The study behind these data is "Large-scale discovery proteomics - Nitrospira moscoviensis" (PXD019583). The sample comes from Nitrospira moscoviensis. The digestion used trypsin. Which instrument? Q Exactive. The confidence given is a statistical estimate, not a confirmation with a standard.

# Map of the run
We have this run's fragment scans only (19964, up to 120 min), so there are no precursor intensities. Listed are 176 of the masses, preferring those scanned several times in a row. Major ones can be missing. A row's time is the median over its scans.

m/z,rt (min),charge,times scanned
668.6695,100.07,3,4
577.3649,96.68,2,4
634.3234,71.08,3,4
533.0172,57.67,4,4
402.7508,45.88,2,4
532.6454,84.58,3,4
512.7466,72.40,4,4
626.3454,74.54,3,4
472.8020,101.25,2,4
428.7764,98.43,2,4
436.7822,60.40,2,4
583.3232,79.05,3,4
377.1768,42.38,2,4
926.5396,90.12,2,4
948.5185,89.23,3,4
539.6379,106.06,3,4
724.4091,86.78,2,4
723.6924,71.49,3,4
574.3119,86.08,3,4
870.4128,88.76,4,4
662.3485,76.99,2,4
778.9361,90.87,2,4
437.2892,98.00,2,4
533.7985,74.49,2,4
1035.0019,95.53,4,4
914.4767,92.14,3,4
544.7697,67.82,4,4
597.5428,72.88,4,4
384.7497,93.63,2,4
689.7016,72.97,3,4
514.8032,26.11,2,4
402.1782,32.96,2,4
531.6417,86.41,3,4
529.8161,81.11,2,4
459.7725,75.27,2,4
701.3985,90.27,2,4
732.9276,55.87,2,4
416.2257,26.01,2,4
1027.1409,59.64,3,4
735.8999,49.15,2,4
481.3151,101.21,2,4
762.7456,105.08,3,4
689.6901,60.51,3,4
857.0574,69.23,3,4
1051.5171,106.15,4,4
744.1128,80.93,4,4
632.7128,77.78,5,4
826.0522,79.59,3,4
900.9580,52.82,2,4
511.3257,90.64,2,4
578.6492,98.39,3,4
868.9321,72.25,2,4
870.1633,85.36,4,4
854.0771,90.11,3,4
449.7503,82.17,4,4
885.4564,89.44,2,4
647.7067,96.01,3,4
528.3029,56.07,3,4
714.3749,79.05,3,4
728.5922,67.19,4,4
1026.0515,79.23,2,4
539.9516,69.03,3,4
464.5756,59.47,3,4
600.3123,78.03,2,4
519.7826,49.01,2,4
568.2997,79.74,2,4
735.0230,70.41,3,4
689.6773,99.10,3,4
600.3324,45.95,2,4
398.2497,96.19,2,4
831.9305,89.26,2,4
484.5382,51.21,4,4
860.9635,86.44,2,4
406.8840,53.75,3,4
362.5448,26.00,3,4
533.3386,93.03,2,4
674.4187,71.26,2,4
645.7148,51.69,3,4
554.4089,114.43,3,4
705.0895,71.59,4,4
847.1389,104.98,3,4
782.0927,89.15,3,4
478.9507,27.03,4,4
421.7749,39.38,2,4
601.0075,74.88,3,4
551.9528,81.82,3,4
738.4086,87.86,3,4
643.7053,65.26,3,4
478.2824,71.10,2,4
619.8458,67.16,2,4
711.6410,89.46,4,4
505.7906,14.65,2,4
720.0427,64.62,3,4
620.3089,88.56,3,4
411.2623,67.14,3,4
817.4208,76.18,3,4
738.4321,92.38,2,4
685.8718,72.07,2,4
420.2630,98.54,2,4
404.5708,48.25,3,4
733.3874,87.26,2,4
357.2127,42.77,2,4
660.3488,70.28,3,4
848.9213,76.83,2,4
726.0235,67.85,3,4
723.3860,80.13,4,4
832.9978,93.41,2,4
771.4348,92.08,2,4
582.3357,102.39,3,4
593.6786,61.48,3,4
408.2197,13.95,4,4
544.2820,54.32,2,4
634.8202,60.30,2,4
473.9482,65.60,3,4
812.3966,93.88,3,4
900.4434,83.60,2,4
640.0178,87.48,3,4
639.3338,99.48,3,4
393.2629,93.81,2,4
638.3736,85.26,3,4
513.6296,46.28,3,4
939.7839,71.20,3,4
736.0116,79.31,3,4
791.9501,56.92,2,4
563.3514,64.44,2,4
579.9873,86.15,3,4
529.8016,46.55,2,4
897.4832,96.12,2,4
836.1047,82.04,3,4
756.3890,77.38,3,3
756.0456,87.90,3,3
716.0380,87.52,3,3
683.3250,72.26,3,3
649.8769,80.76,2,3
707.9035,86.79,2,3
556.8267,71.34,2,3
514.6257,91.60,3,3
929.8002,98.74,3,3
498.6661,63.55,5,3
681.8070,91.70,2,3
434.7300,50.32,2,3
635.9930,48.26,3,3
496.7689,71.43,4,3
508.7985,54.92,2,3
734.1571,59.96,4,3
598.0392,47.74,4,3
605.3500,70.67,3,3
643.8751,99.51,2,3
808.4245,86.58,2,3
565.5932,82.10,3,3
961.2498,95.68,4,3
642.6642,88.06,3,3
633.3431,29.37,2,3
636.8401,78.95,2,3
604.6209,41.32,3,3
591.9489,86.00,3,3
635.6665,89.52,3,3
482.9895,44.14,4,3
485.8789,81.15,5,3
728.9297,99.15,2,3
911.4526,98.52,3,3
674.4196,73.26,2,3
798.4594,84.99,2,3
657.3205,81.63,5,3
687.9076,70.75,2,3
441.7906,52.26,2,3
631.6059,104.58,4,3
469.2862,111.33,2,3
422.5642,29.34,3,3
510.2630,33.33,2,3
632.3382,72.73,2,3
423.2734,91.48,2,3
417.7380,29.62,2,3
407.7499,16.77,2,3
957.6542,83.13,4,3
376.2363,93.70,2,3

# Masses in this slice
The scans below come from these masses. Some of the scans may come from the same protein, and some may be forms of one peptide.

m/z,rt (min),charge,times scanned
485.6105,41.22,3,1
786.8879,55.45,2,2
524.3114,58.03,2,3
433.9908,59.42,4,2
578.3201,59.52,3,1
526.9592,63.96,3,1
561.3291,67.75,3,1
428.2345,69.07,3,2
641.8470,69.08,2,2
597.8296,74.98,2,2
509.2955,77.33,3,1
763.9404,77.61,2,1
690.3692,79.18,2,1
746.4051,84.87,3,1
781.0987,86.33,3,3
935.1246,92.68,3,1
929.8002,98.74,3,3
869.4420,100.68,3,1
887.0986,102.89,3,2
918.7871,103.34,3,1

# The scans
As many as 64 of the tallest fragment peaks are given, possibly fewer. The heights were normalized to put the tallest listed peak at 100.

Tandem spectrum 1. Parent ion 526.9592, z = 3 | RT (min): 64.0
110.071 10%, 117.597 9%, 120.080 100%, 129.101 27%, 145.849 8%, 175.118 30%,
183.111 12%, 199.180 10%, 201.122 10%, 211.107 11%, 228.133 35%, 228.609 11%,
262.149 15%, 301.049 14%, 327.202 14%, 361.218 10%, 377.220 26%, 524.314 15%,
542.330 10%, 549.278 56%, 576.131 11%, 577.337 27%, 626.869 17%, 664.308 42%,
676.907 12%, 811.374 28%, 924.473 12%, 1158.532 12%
Interpreted peaks:
175.118: y1 +R
262.149: y2 +S
361.218: y3 +V
549.278: y5 +GM
664.308: y6 +D
811.374: y7 +F
924.473: y8 +L
542.330: b5
183.111: b2-NH3
524.314: b5-H2O
120.080: immonium F
Proposed sequence: AKQTILLFDGMVSR [99%]

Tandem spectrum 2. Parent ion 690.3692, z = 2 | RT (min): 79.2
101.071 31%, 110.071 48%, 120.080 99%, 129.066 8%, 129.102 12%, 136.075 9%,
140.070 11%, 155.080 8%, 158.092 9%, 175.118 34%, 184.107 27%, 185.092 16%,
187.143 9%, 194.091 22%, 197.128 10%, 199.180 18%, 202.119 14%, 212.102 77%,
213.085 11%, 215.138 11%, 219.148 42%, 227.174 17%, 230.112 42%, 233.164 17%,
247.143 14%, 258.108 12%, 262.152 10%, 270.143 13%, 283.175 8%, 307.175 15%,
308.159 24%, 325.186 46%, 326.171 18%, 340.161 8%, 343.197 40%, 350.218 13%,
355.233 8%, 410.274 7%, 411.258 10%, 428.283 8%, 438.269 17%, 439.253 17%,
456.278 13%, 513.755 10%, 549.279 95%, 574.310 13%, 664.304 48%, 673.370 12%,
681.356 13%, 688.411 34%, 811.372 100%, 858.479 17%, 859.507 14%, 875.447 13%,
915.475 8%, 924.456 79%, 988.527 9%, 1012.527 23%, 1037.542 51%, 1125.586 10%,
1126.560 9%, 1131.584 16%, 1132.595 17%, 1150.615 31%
Compared with scan 1, the neutral mass is about 199.13 Da lighter. Shared peaks include scan 1's y1, y2, y5, y6, y7 and y8. Shifted by that mass: scan 1's b5 to 343.197 (b3 here).
Interpreted peaks:
175.118: y1 +R
262.152: y2 +S
549.279: y5 +GMV
664.304: y6 +D
811.372: y7 +F
924.456: y8 +L
1037.542: y9 +L
1150.615: y10 +I
230.112: b2 +QT
343.197: b3 +I
456.278: b4 +L
158.092: y1-NH3
212.102: b2-H2O
213.085: b2-NH3
325.186: b3-H2O
326.171: b3-NH3
438.269: b4-H2O
439.253: b4-NH3
101.071: a1
202.119: a2
428.283: a4
681.356: p-H2O++
187.143: int(TI-CO)
197.128: int(TI-H2O)
199.180: int(IL-CO)
215.138: int(TI)
227.174: int(IL)
120.080: immonium F
Proposed sequence: QTILLFDGMVSR [99%]

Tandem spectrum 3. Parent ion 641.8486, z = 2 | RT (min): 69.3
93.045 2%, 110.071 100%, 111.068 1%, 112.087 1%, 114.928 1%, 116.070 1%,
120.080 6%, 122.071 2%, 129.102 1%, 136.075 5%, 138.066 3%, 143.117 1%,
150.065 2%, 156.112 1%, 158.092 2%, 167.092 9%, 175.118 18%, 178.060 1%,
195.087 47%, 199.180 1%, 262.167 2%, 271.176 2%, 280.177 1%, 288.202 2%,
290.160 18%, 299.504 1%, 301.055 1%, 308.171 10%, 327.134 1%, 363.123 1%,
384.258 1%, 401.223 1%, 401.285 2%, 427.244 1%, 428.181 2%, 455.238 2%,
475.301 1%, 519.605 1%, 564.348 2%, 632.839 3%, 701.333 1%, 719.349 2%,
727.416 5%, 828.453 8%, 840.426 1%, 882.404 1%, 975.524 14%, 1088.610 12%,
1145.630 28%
Interpreted peaks:
175.118: y1 +R
288.202: y2 +L
401.285: y3 +L
564.348: y4 +Y
727.416: y5 +Y
828.453: y6 +T
975.524: y7 +F
1088.610: y8 +L
1145.630: y9 +G
195.087: b2 +HG
308.171: b3 +L
455.238: b4 +F
719.349: b6 +TY
882.404: b7 +Y
158.092: y1-NH3
271.176: y2-NH3
384.258: y3-NH3
290.160: b3-H2O
701.333: b6-H2O
167.092: a2
280.177: a3
427.244: a4
632.839: p-H2O++
327.134: int(YY)
428.181: int(TYY)
110.071: immonium H
112.087: immonium R-NH3
120.080: immonium F
136.075: immonium Y
Proposed sequence: HGLFTYYLLR [99%]

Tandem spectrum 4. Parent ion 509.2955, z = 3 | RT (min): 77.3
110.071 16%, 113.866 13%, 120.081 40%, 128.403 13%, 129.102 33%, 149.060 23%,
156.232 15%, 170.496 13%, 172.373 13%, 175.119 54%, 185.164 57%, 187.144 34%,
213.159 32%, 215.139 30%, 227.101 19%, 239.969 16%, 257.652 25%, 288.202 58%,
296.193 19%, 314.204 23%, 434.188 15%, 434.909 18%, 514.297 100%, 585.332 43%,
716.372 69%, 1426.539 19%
Interpreted peaks:
175.119: y1 +R
288.202: y2 +L
514.297: y4 +PE
257.652: y4++
585.332: y5 +A
716.372: y6 +M
213.159: b2 +VI
314.204: b3 +T
296.193: b3-H2O
185.164: a2
187.144: int(IT-CO)
215.139: int(IT)
227.101: int(PE)
Proposed sequence: VITLVQGVMAPELR [99%]

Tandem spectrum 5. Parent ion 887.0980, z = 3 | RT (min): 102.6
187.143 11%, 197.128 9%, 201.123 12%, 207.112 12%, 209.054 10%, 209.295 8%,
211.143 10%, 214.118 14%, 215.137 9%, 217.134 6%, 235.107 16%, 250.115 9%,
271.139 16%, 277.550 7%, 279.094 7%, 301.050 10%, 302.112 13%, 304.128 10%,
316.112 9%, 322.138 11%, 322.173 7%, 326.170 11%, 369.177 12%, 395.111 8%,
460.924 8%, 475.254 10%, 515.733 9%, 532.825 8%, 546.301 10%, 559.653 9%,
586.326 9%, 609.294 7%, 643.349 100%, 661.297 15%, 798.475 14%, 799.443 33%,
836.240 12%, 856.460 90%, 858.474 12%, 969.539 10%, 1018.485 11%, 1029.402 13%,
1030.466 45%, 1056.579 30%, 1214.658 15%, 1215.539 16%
Interpreted peaks:
475.254: y4
546.301: y5 +A
643.349: y6 +P
799.443: y8 +GV
856.460: y9 +G
969.539: y10 +L
1056.579: y11 +S
235.107: b2 +YA
322.138: b3 +S
304.128: b3-H2O
207.112: a2
197.128: int(VP)
201.123: int(SL)
214.118: int(NV)
316.112: int(DAE)
Proposed sequence: YASLDAEMVANYFQSLGGVPASNVR [90%]

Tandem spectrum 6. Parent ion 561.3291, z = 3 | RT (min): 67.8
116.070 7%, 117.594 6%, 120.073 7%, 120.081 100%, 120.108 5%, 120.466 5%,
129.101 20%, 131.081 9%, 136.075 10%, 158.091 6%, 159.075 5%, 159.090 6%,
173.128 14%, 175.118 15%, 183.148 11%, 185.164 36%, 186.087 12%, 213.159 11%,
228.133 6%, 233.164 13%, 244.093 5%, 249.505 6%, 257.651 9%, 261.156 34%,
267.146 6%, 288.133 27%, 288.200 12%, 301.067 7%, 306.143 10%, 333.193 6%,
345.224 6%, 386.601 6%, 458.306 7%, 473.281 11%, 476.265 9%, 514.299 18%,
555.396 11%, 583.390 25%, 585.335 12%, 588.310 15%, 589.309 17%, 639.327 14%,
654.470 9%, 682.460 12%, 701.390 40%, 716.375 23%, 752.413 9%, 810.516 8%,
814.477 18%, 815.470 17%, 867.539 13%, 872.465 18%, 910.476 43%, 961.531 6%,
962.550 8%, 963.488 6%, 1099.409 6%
Compared with scan 4, this peptide measures about 156.10 Da heavier. Recurring here: that scan's y1, y2, y4, y4++, y5 and y6.
Interpreted peaks:
175.118: y1 +R
288.200: y2 +L
514.299: y4 +PE
257.651: y4++
585.335: y5 +A
716.375: y6 +M
872.465: y8 +GV
583.390: b5
682.460: b6 +V
810.516: b7 +Q
867.539: b8 +G
158.091: y1-NH3
120.081: b2-NH3++
555.396: a5
Proposed sequence: RVITLVQGVMAPELR [99%]
Probably mixed in: ASFLLDQLGR (2+), giving b2 159.075, b3 306.143, y3 345.224, y4 473.281, y5 588.310, y6 701.390, y7 814.477

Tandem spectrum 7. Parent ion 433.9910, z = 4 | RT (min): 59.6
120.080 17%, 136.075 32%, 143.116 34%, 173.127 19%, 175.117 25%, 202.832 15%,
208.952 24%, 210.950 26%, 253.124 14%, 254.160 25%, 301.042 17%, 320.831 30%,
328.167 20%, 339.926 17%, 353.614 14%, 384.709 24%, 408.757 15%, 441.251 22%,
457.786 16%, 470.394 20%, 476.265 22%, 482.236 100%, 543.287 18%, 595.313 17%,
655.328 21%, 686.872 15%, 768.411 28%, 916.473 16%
Interpreted peaks:
175.117: y1 +R
482.236: y4 +GSY
595.313: y5 +I
254.160: b2 +RP
655.328: b5 +HTY
328.167: b5++
768.411: b6 +L
384.709: b6++
441.251: b7++ +L
136.075: immonium Y
Proposed sequence: RPHTYLLSIGIGSYR [99%]

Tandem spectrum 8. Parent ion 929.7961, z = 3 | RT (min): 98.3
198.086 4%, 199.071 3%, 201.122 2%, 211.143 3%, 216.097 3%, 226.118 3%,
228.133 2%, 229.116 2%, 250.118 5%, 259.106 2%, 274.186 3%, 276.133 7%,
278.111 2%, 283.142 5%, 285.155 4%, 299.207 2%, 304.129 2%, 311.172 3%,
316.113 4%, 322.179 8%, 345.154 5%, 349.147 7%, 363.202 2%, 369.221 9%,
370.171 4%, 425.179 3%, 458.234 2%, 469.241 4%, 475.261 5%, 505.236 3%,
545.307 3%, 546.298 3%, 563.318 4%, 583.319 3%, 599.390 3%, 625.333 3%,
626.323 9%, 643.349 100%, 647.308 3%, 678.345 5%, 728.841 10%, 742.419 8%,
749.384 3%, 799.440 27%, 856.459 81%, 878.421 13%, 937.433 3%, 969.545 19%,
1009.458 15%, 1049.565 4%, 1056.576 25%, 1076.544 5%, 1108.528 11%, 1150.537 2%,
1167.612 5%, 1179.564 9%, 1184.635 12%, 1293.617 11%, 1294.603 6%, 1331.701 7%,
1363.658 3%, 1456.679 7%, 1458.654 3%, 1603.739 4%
Against scan 5, the neutral mass is about 128.09 Da heavier. Shared peaks include scan 5's y4, y5, y6, y8, y9, y10 and y11. Shifted by that mass: scan 5's b2 to 363.202 (b3 here).
Interpreted peaks:
274.186: y2 +VR
475.261: y4 +SN
546.298: y5 +A
643.349: y6 +P
322.179: y6++
742.419: y7 +V
799.440: y8 +G
856.459: y9 +G
969.545: y10 +L
1056.576: y11 +S
1184.635: y12 +Q
1331.701: y13 +F
363.202: b3 +KYA
563.318: b5 +SL
678.345: b6 +D
749.384: b7 +A
878.421: b8 +E
1009.458: b9 +M
505.236: b9++
1108.528: b10 +V
1179.564: b11 +A
1293.617: b12 +N
647.308: b12++
1456.679: b13 +Y
728.841: b13++
1603.739: b14 +F
458.234: y4-NH3
626.323: y6-NH3
1167.612: y12-NH3
545.307: b5-H2O
198.086: int(QS-H2O)
201.122: int(SL)
216.097: int(QS)
228.133: int(LGG)
229.116: int(LD)
250.118: int(NY-CO)
276.133: int(FQ)
278.111: int(NY)
285.155: int(VAN)
311.172: int(GGVP)
316.113: int(DAE)
349.147: int(ANY)
370.171: int(PASN)
425.179: int(NYF)
469.241: int(PASNV)
Proposed sequence: KYASLDAEMVANYFQSLGGVPASNVR [99%]

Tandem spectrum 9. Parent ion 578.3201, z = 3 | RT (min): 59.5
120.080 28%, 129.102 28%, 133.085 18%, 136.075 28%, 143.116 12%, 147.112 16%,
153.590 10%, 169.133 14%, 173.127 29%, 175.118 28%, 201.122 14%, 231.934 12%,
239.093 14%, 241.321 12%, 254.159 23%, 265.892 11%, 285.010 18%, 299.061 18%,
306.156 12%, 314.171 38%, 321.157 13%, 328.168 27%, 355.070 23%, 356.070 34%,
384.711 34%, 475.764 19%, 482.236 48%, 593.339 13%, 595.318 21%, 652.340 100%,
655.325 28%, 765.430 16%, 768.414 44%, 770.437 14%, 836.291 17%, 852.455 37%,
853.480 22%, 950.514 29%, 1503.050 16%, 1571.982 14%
The same neutral mass as scan 7, at another charge and at about the same time. Recurring here: scan 7's b2, b5, b5++, b6, b6++, y1, y4 and y5.
Interpreted peaks:
175.118: y1 +R
482.236: y4 +GSY
595.318: y5 +I
652.340: y6 +G
765.430: y7 +I
852.455: y8 +S
254.159: b2 +RP
655.325: b5 +HTY
328.168: b5++
768.414: b6 +L
384.711: b6++
321.157: y2-NH3
950.514: b8-H2O
475.764: b8-H2O++
173.127: int(LS-CO)
201.122: int(LS)
136.075: immonium Y
Proposed sequence: RPHTYLLSIGIGSYR [99%]

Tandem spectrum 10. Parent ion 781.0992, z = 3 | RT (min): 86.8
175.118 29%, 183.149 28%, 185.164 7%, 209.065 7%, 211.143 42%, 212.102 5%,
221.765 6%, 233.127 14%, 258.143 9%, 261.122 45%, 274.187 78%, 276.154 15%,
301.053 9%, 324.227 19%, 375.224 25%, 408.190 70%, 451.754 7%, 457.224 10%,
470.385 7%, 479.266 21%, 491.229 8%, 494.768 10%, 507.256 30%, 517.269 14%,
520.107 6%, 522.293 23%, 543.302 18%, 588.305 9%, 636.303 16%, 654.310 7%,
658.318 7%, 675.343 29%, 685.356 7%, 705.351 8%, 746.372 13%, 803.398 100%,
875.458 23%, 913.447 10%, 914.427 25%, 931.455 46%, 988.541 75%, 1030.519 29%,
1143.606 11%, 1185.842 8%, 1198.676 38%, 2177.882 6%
Interpreted peaks:
175.118: y1 +R
274.187: y2 +V
517.269: y4 +QD
588.305: y5 +A
675.343: y6 +S
746.372: y7 +A
803.398: y8 +G
931.455: y9 +Q
1030.519: y10 +V
1143.606: y11 +I
705.351: b6
875.458: b8 +VA
988.541: b9 +L
494.768: b9++
543.302: b10++ +P
1198.676: b11 +L
658.318: y6-NH3
913.447: y9-H2O
914.427: y9-NH3
457.224: y9-H2O++
507.256: y10-NH3++
183.149: int(LP-CO)
211.143: int(LP)
324.227: int(LPL)
Proposed sequence: KSVFENVALPLIVQGASAQDVR [99%]

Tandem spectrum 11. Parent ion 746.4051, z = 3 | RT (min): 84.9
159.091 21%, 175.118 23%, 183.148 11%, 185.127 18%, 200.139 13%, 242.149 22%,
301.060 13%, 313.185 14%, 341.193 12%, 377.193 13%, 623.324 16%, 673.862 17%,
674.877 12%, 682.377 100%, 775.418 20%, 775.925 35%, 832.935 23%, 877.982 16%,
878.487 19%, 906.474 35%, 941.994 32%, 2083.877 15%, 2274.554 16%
Interpreted peaks:
175.118: y1 +R
682.377: y12++
775.418: y14++ +SV
832.935: y15++ +D
906.474: y16++ +F
941.994: y17++ +A
673.862: y12-NH3++
185.127: int(LA)
242.149: int(GLA)
313.185: int(GLAA)
775.925: y14++ iso1
Proposed sequence: LGLAAFDSVPPLPSERFPAPR [90%]

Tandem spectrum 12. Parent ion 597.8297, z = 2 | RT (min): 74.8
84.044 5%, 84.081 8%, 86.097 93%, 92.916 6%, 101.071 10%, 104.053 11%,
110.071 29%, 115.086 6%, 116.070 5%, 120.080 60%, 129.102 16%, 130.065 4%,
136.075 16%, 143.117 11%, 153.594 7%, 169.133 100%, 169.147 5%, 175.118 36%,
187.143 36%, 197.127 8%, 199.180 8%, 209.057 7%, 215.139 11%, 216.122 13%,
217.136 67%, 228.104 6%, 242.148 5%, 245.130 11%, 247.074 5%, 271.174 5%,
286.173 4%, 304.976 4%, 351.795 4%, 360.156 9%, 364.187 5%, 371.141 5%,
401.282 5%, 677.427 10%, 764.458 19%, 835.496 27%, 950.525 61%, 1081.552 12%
Interpreted peaks:
175.118: y1 +R
401.282: y3 +IL
677.427: y5 +YL
764.458: y6 +S
835.496: y7 +A
950.525: y8 +D
1081.552: y9 +M
245.130: b2 +LM
360.156: b3 +D
271.174: y2-NH3
217.136: a2
247.074: int(MD)
86.097: immonium L/I
104.053: immonium M
136.075: immonium Y
Proposed sequence: LMDASYLILR [99%]

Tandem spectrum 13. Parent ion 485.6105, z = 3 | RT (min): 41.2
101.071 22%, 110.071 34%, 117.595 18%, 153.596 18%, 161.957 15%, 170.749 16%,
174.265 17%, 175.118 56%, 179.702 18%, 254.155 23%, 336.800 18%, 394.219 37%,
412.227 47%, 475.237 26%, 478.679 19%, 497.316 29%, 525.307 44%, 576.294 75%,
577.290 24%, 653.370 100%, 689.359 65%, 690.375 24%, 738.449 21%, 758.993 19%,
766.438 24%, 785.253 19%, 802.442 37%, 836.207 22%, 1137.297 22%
Interpreted peaks:
175.118: y1 +R
475.237: y3 +YH
576.294: y4 +T
689.359: y5 +L
802.442: y6 +I
412.227: b4
525.307: b5 +L
653.370: b6 +Q
766.438: b7 +I
394.219: b4-H2O
254.155: b5-H2O++
497.316: a5
101.071: immonium Q
110.071: immonium H
Proposed sequence: RAPSLQILTYHR [99%]

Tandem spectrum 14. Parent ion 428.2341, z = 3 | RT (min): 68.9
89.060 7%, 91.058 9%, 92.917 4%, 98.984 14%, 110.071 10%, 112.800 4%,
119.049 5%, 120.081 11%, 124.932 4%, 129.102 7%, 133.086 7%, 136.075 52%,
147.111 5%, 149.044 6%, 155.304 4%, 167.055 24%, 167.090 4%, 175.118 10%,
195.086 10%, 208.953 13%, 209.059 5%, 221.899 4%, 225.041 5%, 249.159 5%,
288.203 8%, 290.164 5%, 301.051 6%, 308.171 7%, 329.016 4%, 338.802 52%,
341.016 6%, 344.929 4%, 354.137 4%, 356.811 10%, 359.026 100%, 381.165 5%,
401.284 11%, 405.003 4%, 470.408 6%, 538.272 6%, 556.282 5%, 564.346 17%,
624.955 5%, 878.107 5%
Same neutral mass as scan 3, at another charge and at about the same time. Shared peaks include that scan's b2, b3, y1, y2, y3 and y4.
Interpreted peaks:
175.118: y1 +R
288.203: y2 +L
401.284: y3 +L
564.346: y4 +Y
195.086: b2 +HG
308.171: b3 +L
556.282: b5 +FT
290.164: b3-H2O
538.272: b5-H2O
167.090: a2
110.071: immonium H
120.081: immonium F
136.075: immonium Y
Proposed sequence: HGLFTYYLLR [99%]

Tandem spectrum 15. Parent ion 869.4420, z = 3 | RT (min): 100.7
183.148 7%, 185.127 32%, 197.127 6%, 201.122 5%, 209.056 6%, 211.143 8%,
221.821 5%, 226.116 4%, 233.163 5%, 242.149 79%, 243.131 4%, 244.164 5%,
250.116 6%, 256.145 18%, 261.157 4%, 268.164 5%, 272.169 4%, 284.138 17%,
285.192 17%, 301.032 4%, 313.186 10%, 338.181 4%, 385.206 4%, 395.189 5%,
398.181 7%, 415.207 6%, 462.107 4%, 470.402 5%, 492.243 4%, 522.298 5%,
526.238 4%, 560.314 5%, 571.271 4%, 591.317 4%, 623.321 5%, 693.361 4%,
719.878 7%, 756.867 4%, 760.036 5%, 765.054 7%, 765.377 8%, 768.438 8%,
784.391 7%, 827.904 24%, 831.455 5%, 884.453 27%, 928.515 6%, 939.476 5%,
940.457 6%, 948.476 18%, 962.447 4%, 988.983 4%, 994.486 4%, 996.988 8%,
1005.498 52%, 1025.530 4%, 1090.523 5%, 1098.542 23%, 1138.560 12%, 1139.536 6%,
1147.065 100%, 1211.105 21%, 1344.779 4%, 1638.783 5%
Interpreted peaks:
522.298: y4
768.438: y6 +FV
1025.530: y8 +QE
591.317: y9++ +R
719.878: y11++ +QE
784.391: y12++ +E
827.904: y13++ +S
884.453: y14++ +L
948.476: y15++ +Q
1005.498: y16++ +N
1098.542: y17++ +W
1147.065: y18++ +P
1211.105: y20++ +GA
185.127: b2 +AL
242.149: b3 +G
313.186: b4 +A
939.476: y15-H2O++
996.988: y16-NH3++
1138.560: y18-NH3++
285.192: a4
201.122: int(LS)
226.116: int(GAP)
233.163: int(LF-CO)
256.145: int(PW-CO)
261.157: int(LF)
284.138: int(PW)
398.181: int(PWN)
526.238: int(PWNQ)
Proposed sequence: ALGAPWNQLSEQERQEFVSLFR selected as M+1 [99%]

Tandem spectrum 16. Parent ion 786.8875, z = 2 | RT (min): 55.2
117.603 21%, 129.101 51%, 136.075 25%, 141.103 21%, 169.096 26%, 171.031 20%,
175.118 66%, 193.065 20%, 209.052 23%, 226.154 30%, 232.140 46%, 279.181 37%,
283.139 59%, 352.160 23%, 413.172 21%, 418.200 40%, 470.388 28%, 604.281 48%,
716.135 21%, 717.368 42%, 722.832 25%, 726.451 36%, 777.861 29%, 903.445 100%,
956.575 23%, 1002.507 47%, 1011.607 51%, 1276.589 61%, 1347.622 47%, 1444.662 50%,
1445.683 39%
Interpreted peaks:
175.118: y1 +R
232.140: y2 +G
418.200: y4 +GE
604.281: y5 +W
717.368: y6 +L
903.445: y7 +W
1002.507: y8 +V
1276.589: y10 +NC[+57.0215]
1347.622: y11 +A
1444.662: y12 +P
722.832: y12++
226.154: b2 +KP
279.181: b3-H2O
141.103: int(PA-CO)
169.096: int(PA)
283.139: int(PAN)
Proposed sequence: KPANC[+57.0215]VWLWGEGR [99%]

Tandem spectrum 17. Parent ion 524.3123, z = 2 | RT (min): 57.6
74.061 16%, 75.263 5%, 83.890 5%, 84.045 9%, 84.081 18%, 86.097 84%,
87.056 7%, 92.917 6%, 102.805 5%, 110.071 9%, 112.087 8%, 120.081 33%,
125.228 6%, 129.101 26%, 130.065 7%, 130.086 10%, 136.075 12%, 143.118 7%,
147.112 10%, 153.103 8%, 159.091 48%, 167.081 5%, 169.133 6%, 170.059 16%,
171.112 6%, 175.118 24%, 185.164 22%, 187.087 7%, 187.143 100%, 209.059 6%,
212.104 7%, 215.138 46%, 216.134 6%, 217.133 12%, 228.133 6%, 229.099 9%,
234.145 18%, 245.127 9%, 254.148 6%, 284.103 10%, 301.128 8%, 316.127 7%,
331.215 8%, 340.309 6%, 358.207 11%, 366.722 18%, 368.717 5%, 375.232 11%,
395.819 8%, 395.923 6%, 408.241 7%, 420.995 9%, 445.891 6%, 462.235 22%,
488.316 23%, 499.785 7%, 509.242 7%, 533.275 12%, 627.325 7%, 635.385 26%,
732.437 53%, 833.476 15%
Interpreted peaks:
175.118: y1 +R
375.232: y3 +VT
488.316: y4 +L
635.385: y5 +F
732.437: y6 +P
366.722: y6++
833.476: y7 +T
215.138: b2 +TL
358.207: y3-NH3
408.241: y7-H2O++
74.061: a1
187.143: a2
217.133: int(PF-CO)
245.127: int(PF)
86.097: immonium L/I
112.087: immonium R-NH3
120.081: immonium F
Proposed sequence: TLTPFLVTR [99%]

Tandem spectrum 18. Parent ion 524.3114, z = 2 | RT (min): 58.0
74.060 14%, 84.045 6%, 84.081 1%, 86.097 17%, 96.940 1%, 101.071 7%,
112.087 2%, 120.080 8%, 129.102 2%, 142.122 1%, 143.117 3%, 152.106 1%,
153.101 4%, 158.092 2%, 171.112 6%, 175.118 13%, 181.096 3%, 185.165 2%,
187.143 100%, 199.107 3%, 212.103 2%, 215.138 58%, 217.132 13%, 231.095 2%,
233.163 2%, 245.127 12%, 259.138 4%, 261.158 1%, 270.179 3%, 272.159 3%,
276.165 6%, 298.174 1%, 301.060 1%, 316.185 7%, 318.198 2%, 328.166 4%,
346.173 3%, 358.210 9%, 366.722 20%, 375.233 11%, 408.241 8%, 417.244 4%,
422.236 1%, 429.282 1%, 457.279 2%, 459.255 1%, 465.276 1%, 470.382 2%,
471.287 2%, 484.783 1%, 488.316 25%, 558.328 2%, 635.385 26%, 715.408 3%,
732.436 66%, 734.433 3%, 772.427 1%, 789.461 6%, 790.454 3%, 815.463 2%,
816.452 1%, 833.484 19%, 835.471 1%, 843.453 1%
The same precursor as scan 17 and at about the same time. Recurring here: that scan's b2, y1, y3, y4, y5, y6, y6++ and y7.
Interpreted peaks:
175.118: y1 +R
276.165: y2 +T
375.233: y3 +V
488.316: y4 +L
635.385: y5 +F
318.198: y5++
732.436: y6 +P
366.722: y6++
833.484: y7 +T
417.244: y7++
215.138: b2 +TL
316.185: b3 +T
158.092: y1-NH3
259.138: y2-NH3
358.210: y3-NH3
471.287: y4-NH3
715.408: y6-NH3
816.452: y7-NH3
408.241: y7-H2O++
465.276: y8-NH3++
298.174: b3-H2O
74.060: a1
187.143: a2
171.112: int(TP-CO)
181.096: int(TP-H2O)
199.107: int(TP)
217.132: int(PF-CO)
233.163: int(FL-CO)
245.127: int(PF)
261.158: int(FL)
328.166: int(TPF-H2O)
346.173: int(TPF)
457.279: int(PFLV)
459.255: int(LTPF)
558.328: int(PFLVT)
86.097: immonium L/I
112.087: immonium R-NH3
120.080: immonium F
Proposed sequence: TLTPFLVTR [99%]

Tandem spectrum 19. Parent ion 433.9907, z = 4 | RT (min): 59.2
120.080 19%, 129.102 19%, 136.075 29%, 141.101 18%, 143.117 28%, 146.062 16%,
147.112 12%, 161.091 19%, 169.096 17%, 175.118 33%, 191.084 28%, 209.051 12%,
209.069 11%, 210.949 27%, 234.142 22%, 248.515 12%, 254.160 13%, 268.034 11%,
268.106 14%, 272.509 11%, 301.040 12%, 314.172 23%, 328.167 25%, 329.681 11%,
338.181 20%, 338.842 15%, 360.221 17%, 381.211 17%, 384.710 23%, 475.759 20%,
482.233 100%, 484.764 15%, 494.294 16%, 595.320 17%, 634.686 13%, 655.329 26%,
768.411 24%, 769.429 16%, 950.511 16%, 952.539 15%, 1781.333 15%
The same precursor as scan 7 and at about the same time. Recurring here: that scan's b2, b5, b5++, b6, b6++, y1, y4 and y5.
Interpreted peaks:
175.118: y1 +R
338.181: y2 +Y
482.233: y4 +GS
595.320: y5 +I
254.160: b2 +RP
655.329: b5 +HTY
328.167: b5++
768.411: b6 +L
384.710: b6++
484.764: b8++ +LS
950.511: b8-H2O
475.759: b8-H2O++
136.075: immonium Y
Proposed sequence: RPHTYLLSIGIGSYR [99%]

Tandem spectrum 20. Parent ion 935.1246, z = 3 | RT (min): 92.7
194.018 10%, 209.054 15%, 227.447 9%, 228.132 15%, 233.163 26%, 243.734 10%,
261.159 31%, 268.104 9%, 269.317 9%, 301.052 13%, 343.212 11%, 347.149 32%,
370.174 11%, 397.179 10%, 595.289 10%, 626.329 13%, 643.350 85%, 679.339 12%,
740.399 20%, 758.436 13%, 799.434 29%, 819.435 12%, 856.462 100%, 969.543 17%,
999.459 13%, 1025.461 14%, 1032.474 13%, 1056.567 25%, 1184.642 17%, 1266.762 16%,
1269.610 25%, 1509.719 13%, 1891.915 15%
Against scan 8, this peptide measures about 15.99 Da heavier. Recurring here: scan 8's y6, y8, y9, y10, y11 and y12. Shifted by that mass: that scan's b9 to 1025.461.
Interpreted peaks:
643.350: y6
799.434: y8 +GV
856.462: y9 +G
969.543: y10 +L
1056.567: y11 +S
1184.642: y12 +Q
1025.461: b9
626.329: y6-NH3
228.132: int(LGG)
Proposed sequence: KYASLDAEM[+15.9949]VANYFQSLGGVPASNVR [90%]

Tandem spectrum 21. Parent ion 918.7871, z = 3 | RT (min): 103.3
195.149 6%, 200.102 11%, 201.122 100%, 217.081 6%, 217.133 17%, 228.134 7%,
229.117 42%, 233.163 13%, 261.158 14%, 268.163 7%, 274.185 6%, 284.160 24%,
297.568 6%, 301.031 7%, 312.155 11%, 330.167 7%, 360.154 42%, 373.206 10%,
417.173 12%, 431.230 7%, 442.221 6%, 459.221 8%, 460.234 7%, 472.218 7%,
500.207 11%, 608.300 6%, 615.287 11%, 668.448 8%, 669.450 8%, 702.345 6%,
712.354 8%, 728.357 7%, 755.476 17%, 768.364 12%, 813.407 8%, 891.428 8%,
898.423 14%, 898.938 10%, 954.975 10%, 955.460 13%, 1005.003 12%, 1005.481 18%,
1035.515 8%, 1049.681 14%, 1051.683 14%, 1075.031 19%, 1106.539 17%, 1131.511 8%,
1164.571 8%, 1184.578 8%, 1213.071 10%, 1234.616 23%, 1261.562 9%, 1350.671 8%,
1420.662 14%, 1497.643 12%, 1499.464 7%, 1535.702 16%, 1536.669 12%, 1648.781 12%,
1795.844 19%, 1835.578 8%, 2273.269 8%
Interpreted peaks:
615.287: y4
728.357: y5 +L
891.428: y6 +Y
1005.481: y7 +N
1106.539: y8 +T
1234.616: y9 +K
1420.662: y11 +AD
1535.702: y12 +D
768.364: y12++
1648.781: y13 +I
1795.844: y14 +F
898.423: y14++
954.975: y15++ +I
229.117: b2 +DL
330.167: b3 +T
702.345: y11-NH3++
312.155: b3-H2O
201.122: a2
228.134: int(LN)
233.163: int(IF-CO)
261.158: int(IF)
360.154: int(PFD)
417.173: int(GPFD)
459.221: int(PFDV)
Proposed sequence: DLTGPFDVIFIDADKTNYLNYYR selected as M+1 [99%]

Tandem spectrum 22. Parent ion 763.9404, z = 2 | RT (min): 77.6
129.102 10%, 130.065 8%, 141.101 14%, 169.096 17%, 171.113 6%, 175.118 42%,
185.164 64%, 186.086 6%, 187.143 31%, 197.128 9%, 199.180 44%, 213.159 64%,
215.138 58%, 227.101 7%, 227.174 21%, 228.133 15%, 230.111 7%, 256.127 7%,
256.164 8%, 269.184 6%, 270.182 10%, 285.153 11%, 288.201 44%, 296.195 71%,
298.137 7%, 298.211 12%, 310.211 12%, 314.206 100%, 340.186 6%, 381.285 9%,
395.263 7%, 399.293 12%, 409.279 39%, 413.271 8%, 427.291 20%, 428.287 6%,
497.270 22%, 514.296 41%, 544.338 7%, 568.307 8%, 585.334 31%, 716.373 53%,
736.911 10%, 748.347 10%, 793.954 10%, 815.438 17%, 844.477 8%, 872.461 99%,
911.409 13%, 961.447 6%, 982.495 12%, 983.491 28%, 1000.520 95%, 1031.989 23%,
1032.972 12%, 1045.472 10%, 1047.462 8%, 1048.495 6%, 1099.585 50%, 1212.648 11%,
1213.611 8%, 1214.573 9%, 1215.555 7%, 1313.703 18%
Interpreted peaks:
175.118: y1 +R
288.201: y2 +L
514.296: y4 +PE
585.334: y5 +A
716.373: y6 +M
815.438: y7 +V
872.461: y8 +G
1000.520: y9 +Q
1099.585: y10 +V
213.159: b2 +VI
314.206: b3 +T
427.291: b4 +L
497.270: y4-NH3
568.307: y5-NH3
983.491: y9-NH3
296.195: b3-H2O
409.279: b4-H2O
185.164: a2
399.293: a4
141.101: int(AP-CO)
169.096: int(AP)
186.086: int(QG)
187.143: int(IT-CO)
197.128: int(IT-H2O)
215.138: int(IT)
227.101: int(PE)
228.133: int(VQ)
285.153: int(VQG)
298.137: int(APE)
340.186: int(PEL)
Proposed sequence: VITLVQGVMAPELR selected as M+1 [99%]

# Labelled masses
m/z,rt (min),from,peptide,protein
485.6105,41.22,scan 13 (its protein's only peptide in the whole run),RAPSLQILTYHR,NodB homology domain-containing protein (A0A0K2GFQ0) (rests on one peptide)
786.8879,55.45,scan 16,KPANC[+57.0215]VWLWGEGR,apgM
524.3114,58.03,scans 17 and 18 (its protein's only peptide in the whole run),TLTPFLVTR,dop (rests on one peptide)
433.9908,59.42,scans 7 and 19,RPHTYLLSIGIGSYR,Peptidase C14 caspase domain-containing protein (A0A0K2GGK9)
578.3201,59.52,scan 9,RPHTYLLSIGIGSYR,Peptidase C14 caspase domain-containing protein (A0A0K2GGK9)
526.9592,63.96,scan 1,AKQTILLFDGMVSR,Peptidase C14 caspase domain-containing protein (A0A0K2GGK9)
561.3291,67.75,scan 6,RVITLVQGVMAPELR,ftsE
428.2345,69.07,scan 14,HGLFTYYLLR,Peptidase C14 caspase domain-containing protein (A0A0K2GGK9)
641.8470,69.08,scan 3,HGLFTYYLLR,Peptidase C14 caspase domain-containing protein (A0A0K2GGK9)
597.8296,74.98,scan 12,LMDASYLILR,apgM
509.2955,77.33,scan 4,VITLVQGVMAPELR,ftsE
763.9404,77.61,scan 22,VITLVQGVMAPELR selected as M+1,ftsE
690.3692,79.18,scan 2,QTILLFDGMVSR,Peptidase C14 caspase domain-containing protein (A0A0K2GGK9)
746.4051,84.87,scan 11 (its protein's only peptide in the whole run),LGLAAFDSVPPLPSERFPAPR,Uncharacterized protein (A0A0K2GIE9) (rests on one peptide)
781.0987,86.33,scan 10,KSVFENVALPLIVQGASAQDVR,ftsE
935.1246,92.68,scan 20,KYASLDAEM[+15.9949]VANYFQSLGGVPASNVR,Peptidase C14 caspase domain-containing protein (A0A0K2GGK9)
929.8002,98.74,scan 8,KYASLDAEMVANYFQSLGGVPASNVR,Peptidase C14 caspase domain-containing protein (A0A0K2GGK9)
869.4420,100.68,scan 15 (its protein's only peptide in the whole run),ALGAPWNQLSEQERQEFVSLFR selected as M+1,"Putative ABC transporter, auxiliary component, ATP-dependent toluene efflux transporter (A0A0K2G898) (rests on one peptide)"
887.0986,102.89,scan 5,YASLDAEMVANYFQSLGGVPASNVR,Peptidase C14 caspase domain-containing protein (A0A0K2GGK9)
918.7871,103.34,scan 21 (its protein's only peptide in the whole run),DLTGPFDVIFIDADKTNYLNYYR selected as M+1,mdmC (rests on one peptide)

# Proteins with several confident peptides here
- Scans 1, 2, 3, 5, 7, 8, 9, 14, 19 and 20: 6 peptides of Peptidase C14 caspase domain-containing protein (NITMOv2_3684, A0A0K2GGK9). These scans cover residues 375-389, 397-422, 498-511 and 551-560 of its 630 residues.
- Scans 4, 6, 10 and 22: 3 peptides of Cell division ATP-binding protein FtsE (ftsE, A0A0K2GG77). These scans cover residues 96-117 and 208-222 of its 225 residues.
- Scans 12 and 16: 2 peptides of Putative 2,3-bisphosphoglycerate-independent phosphoglycerate mutase (apgM, A0A0K2GIS0). These scans cover residues 200-209 and 223-235 of its 403 residues.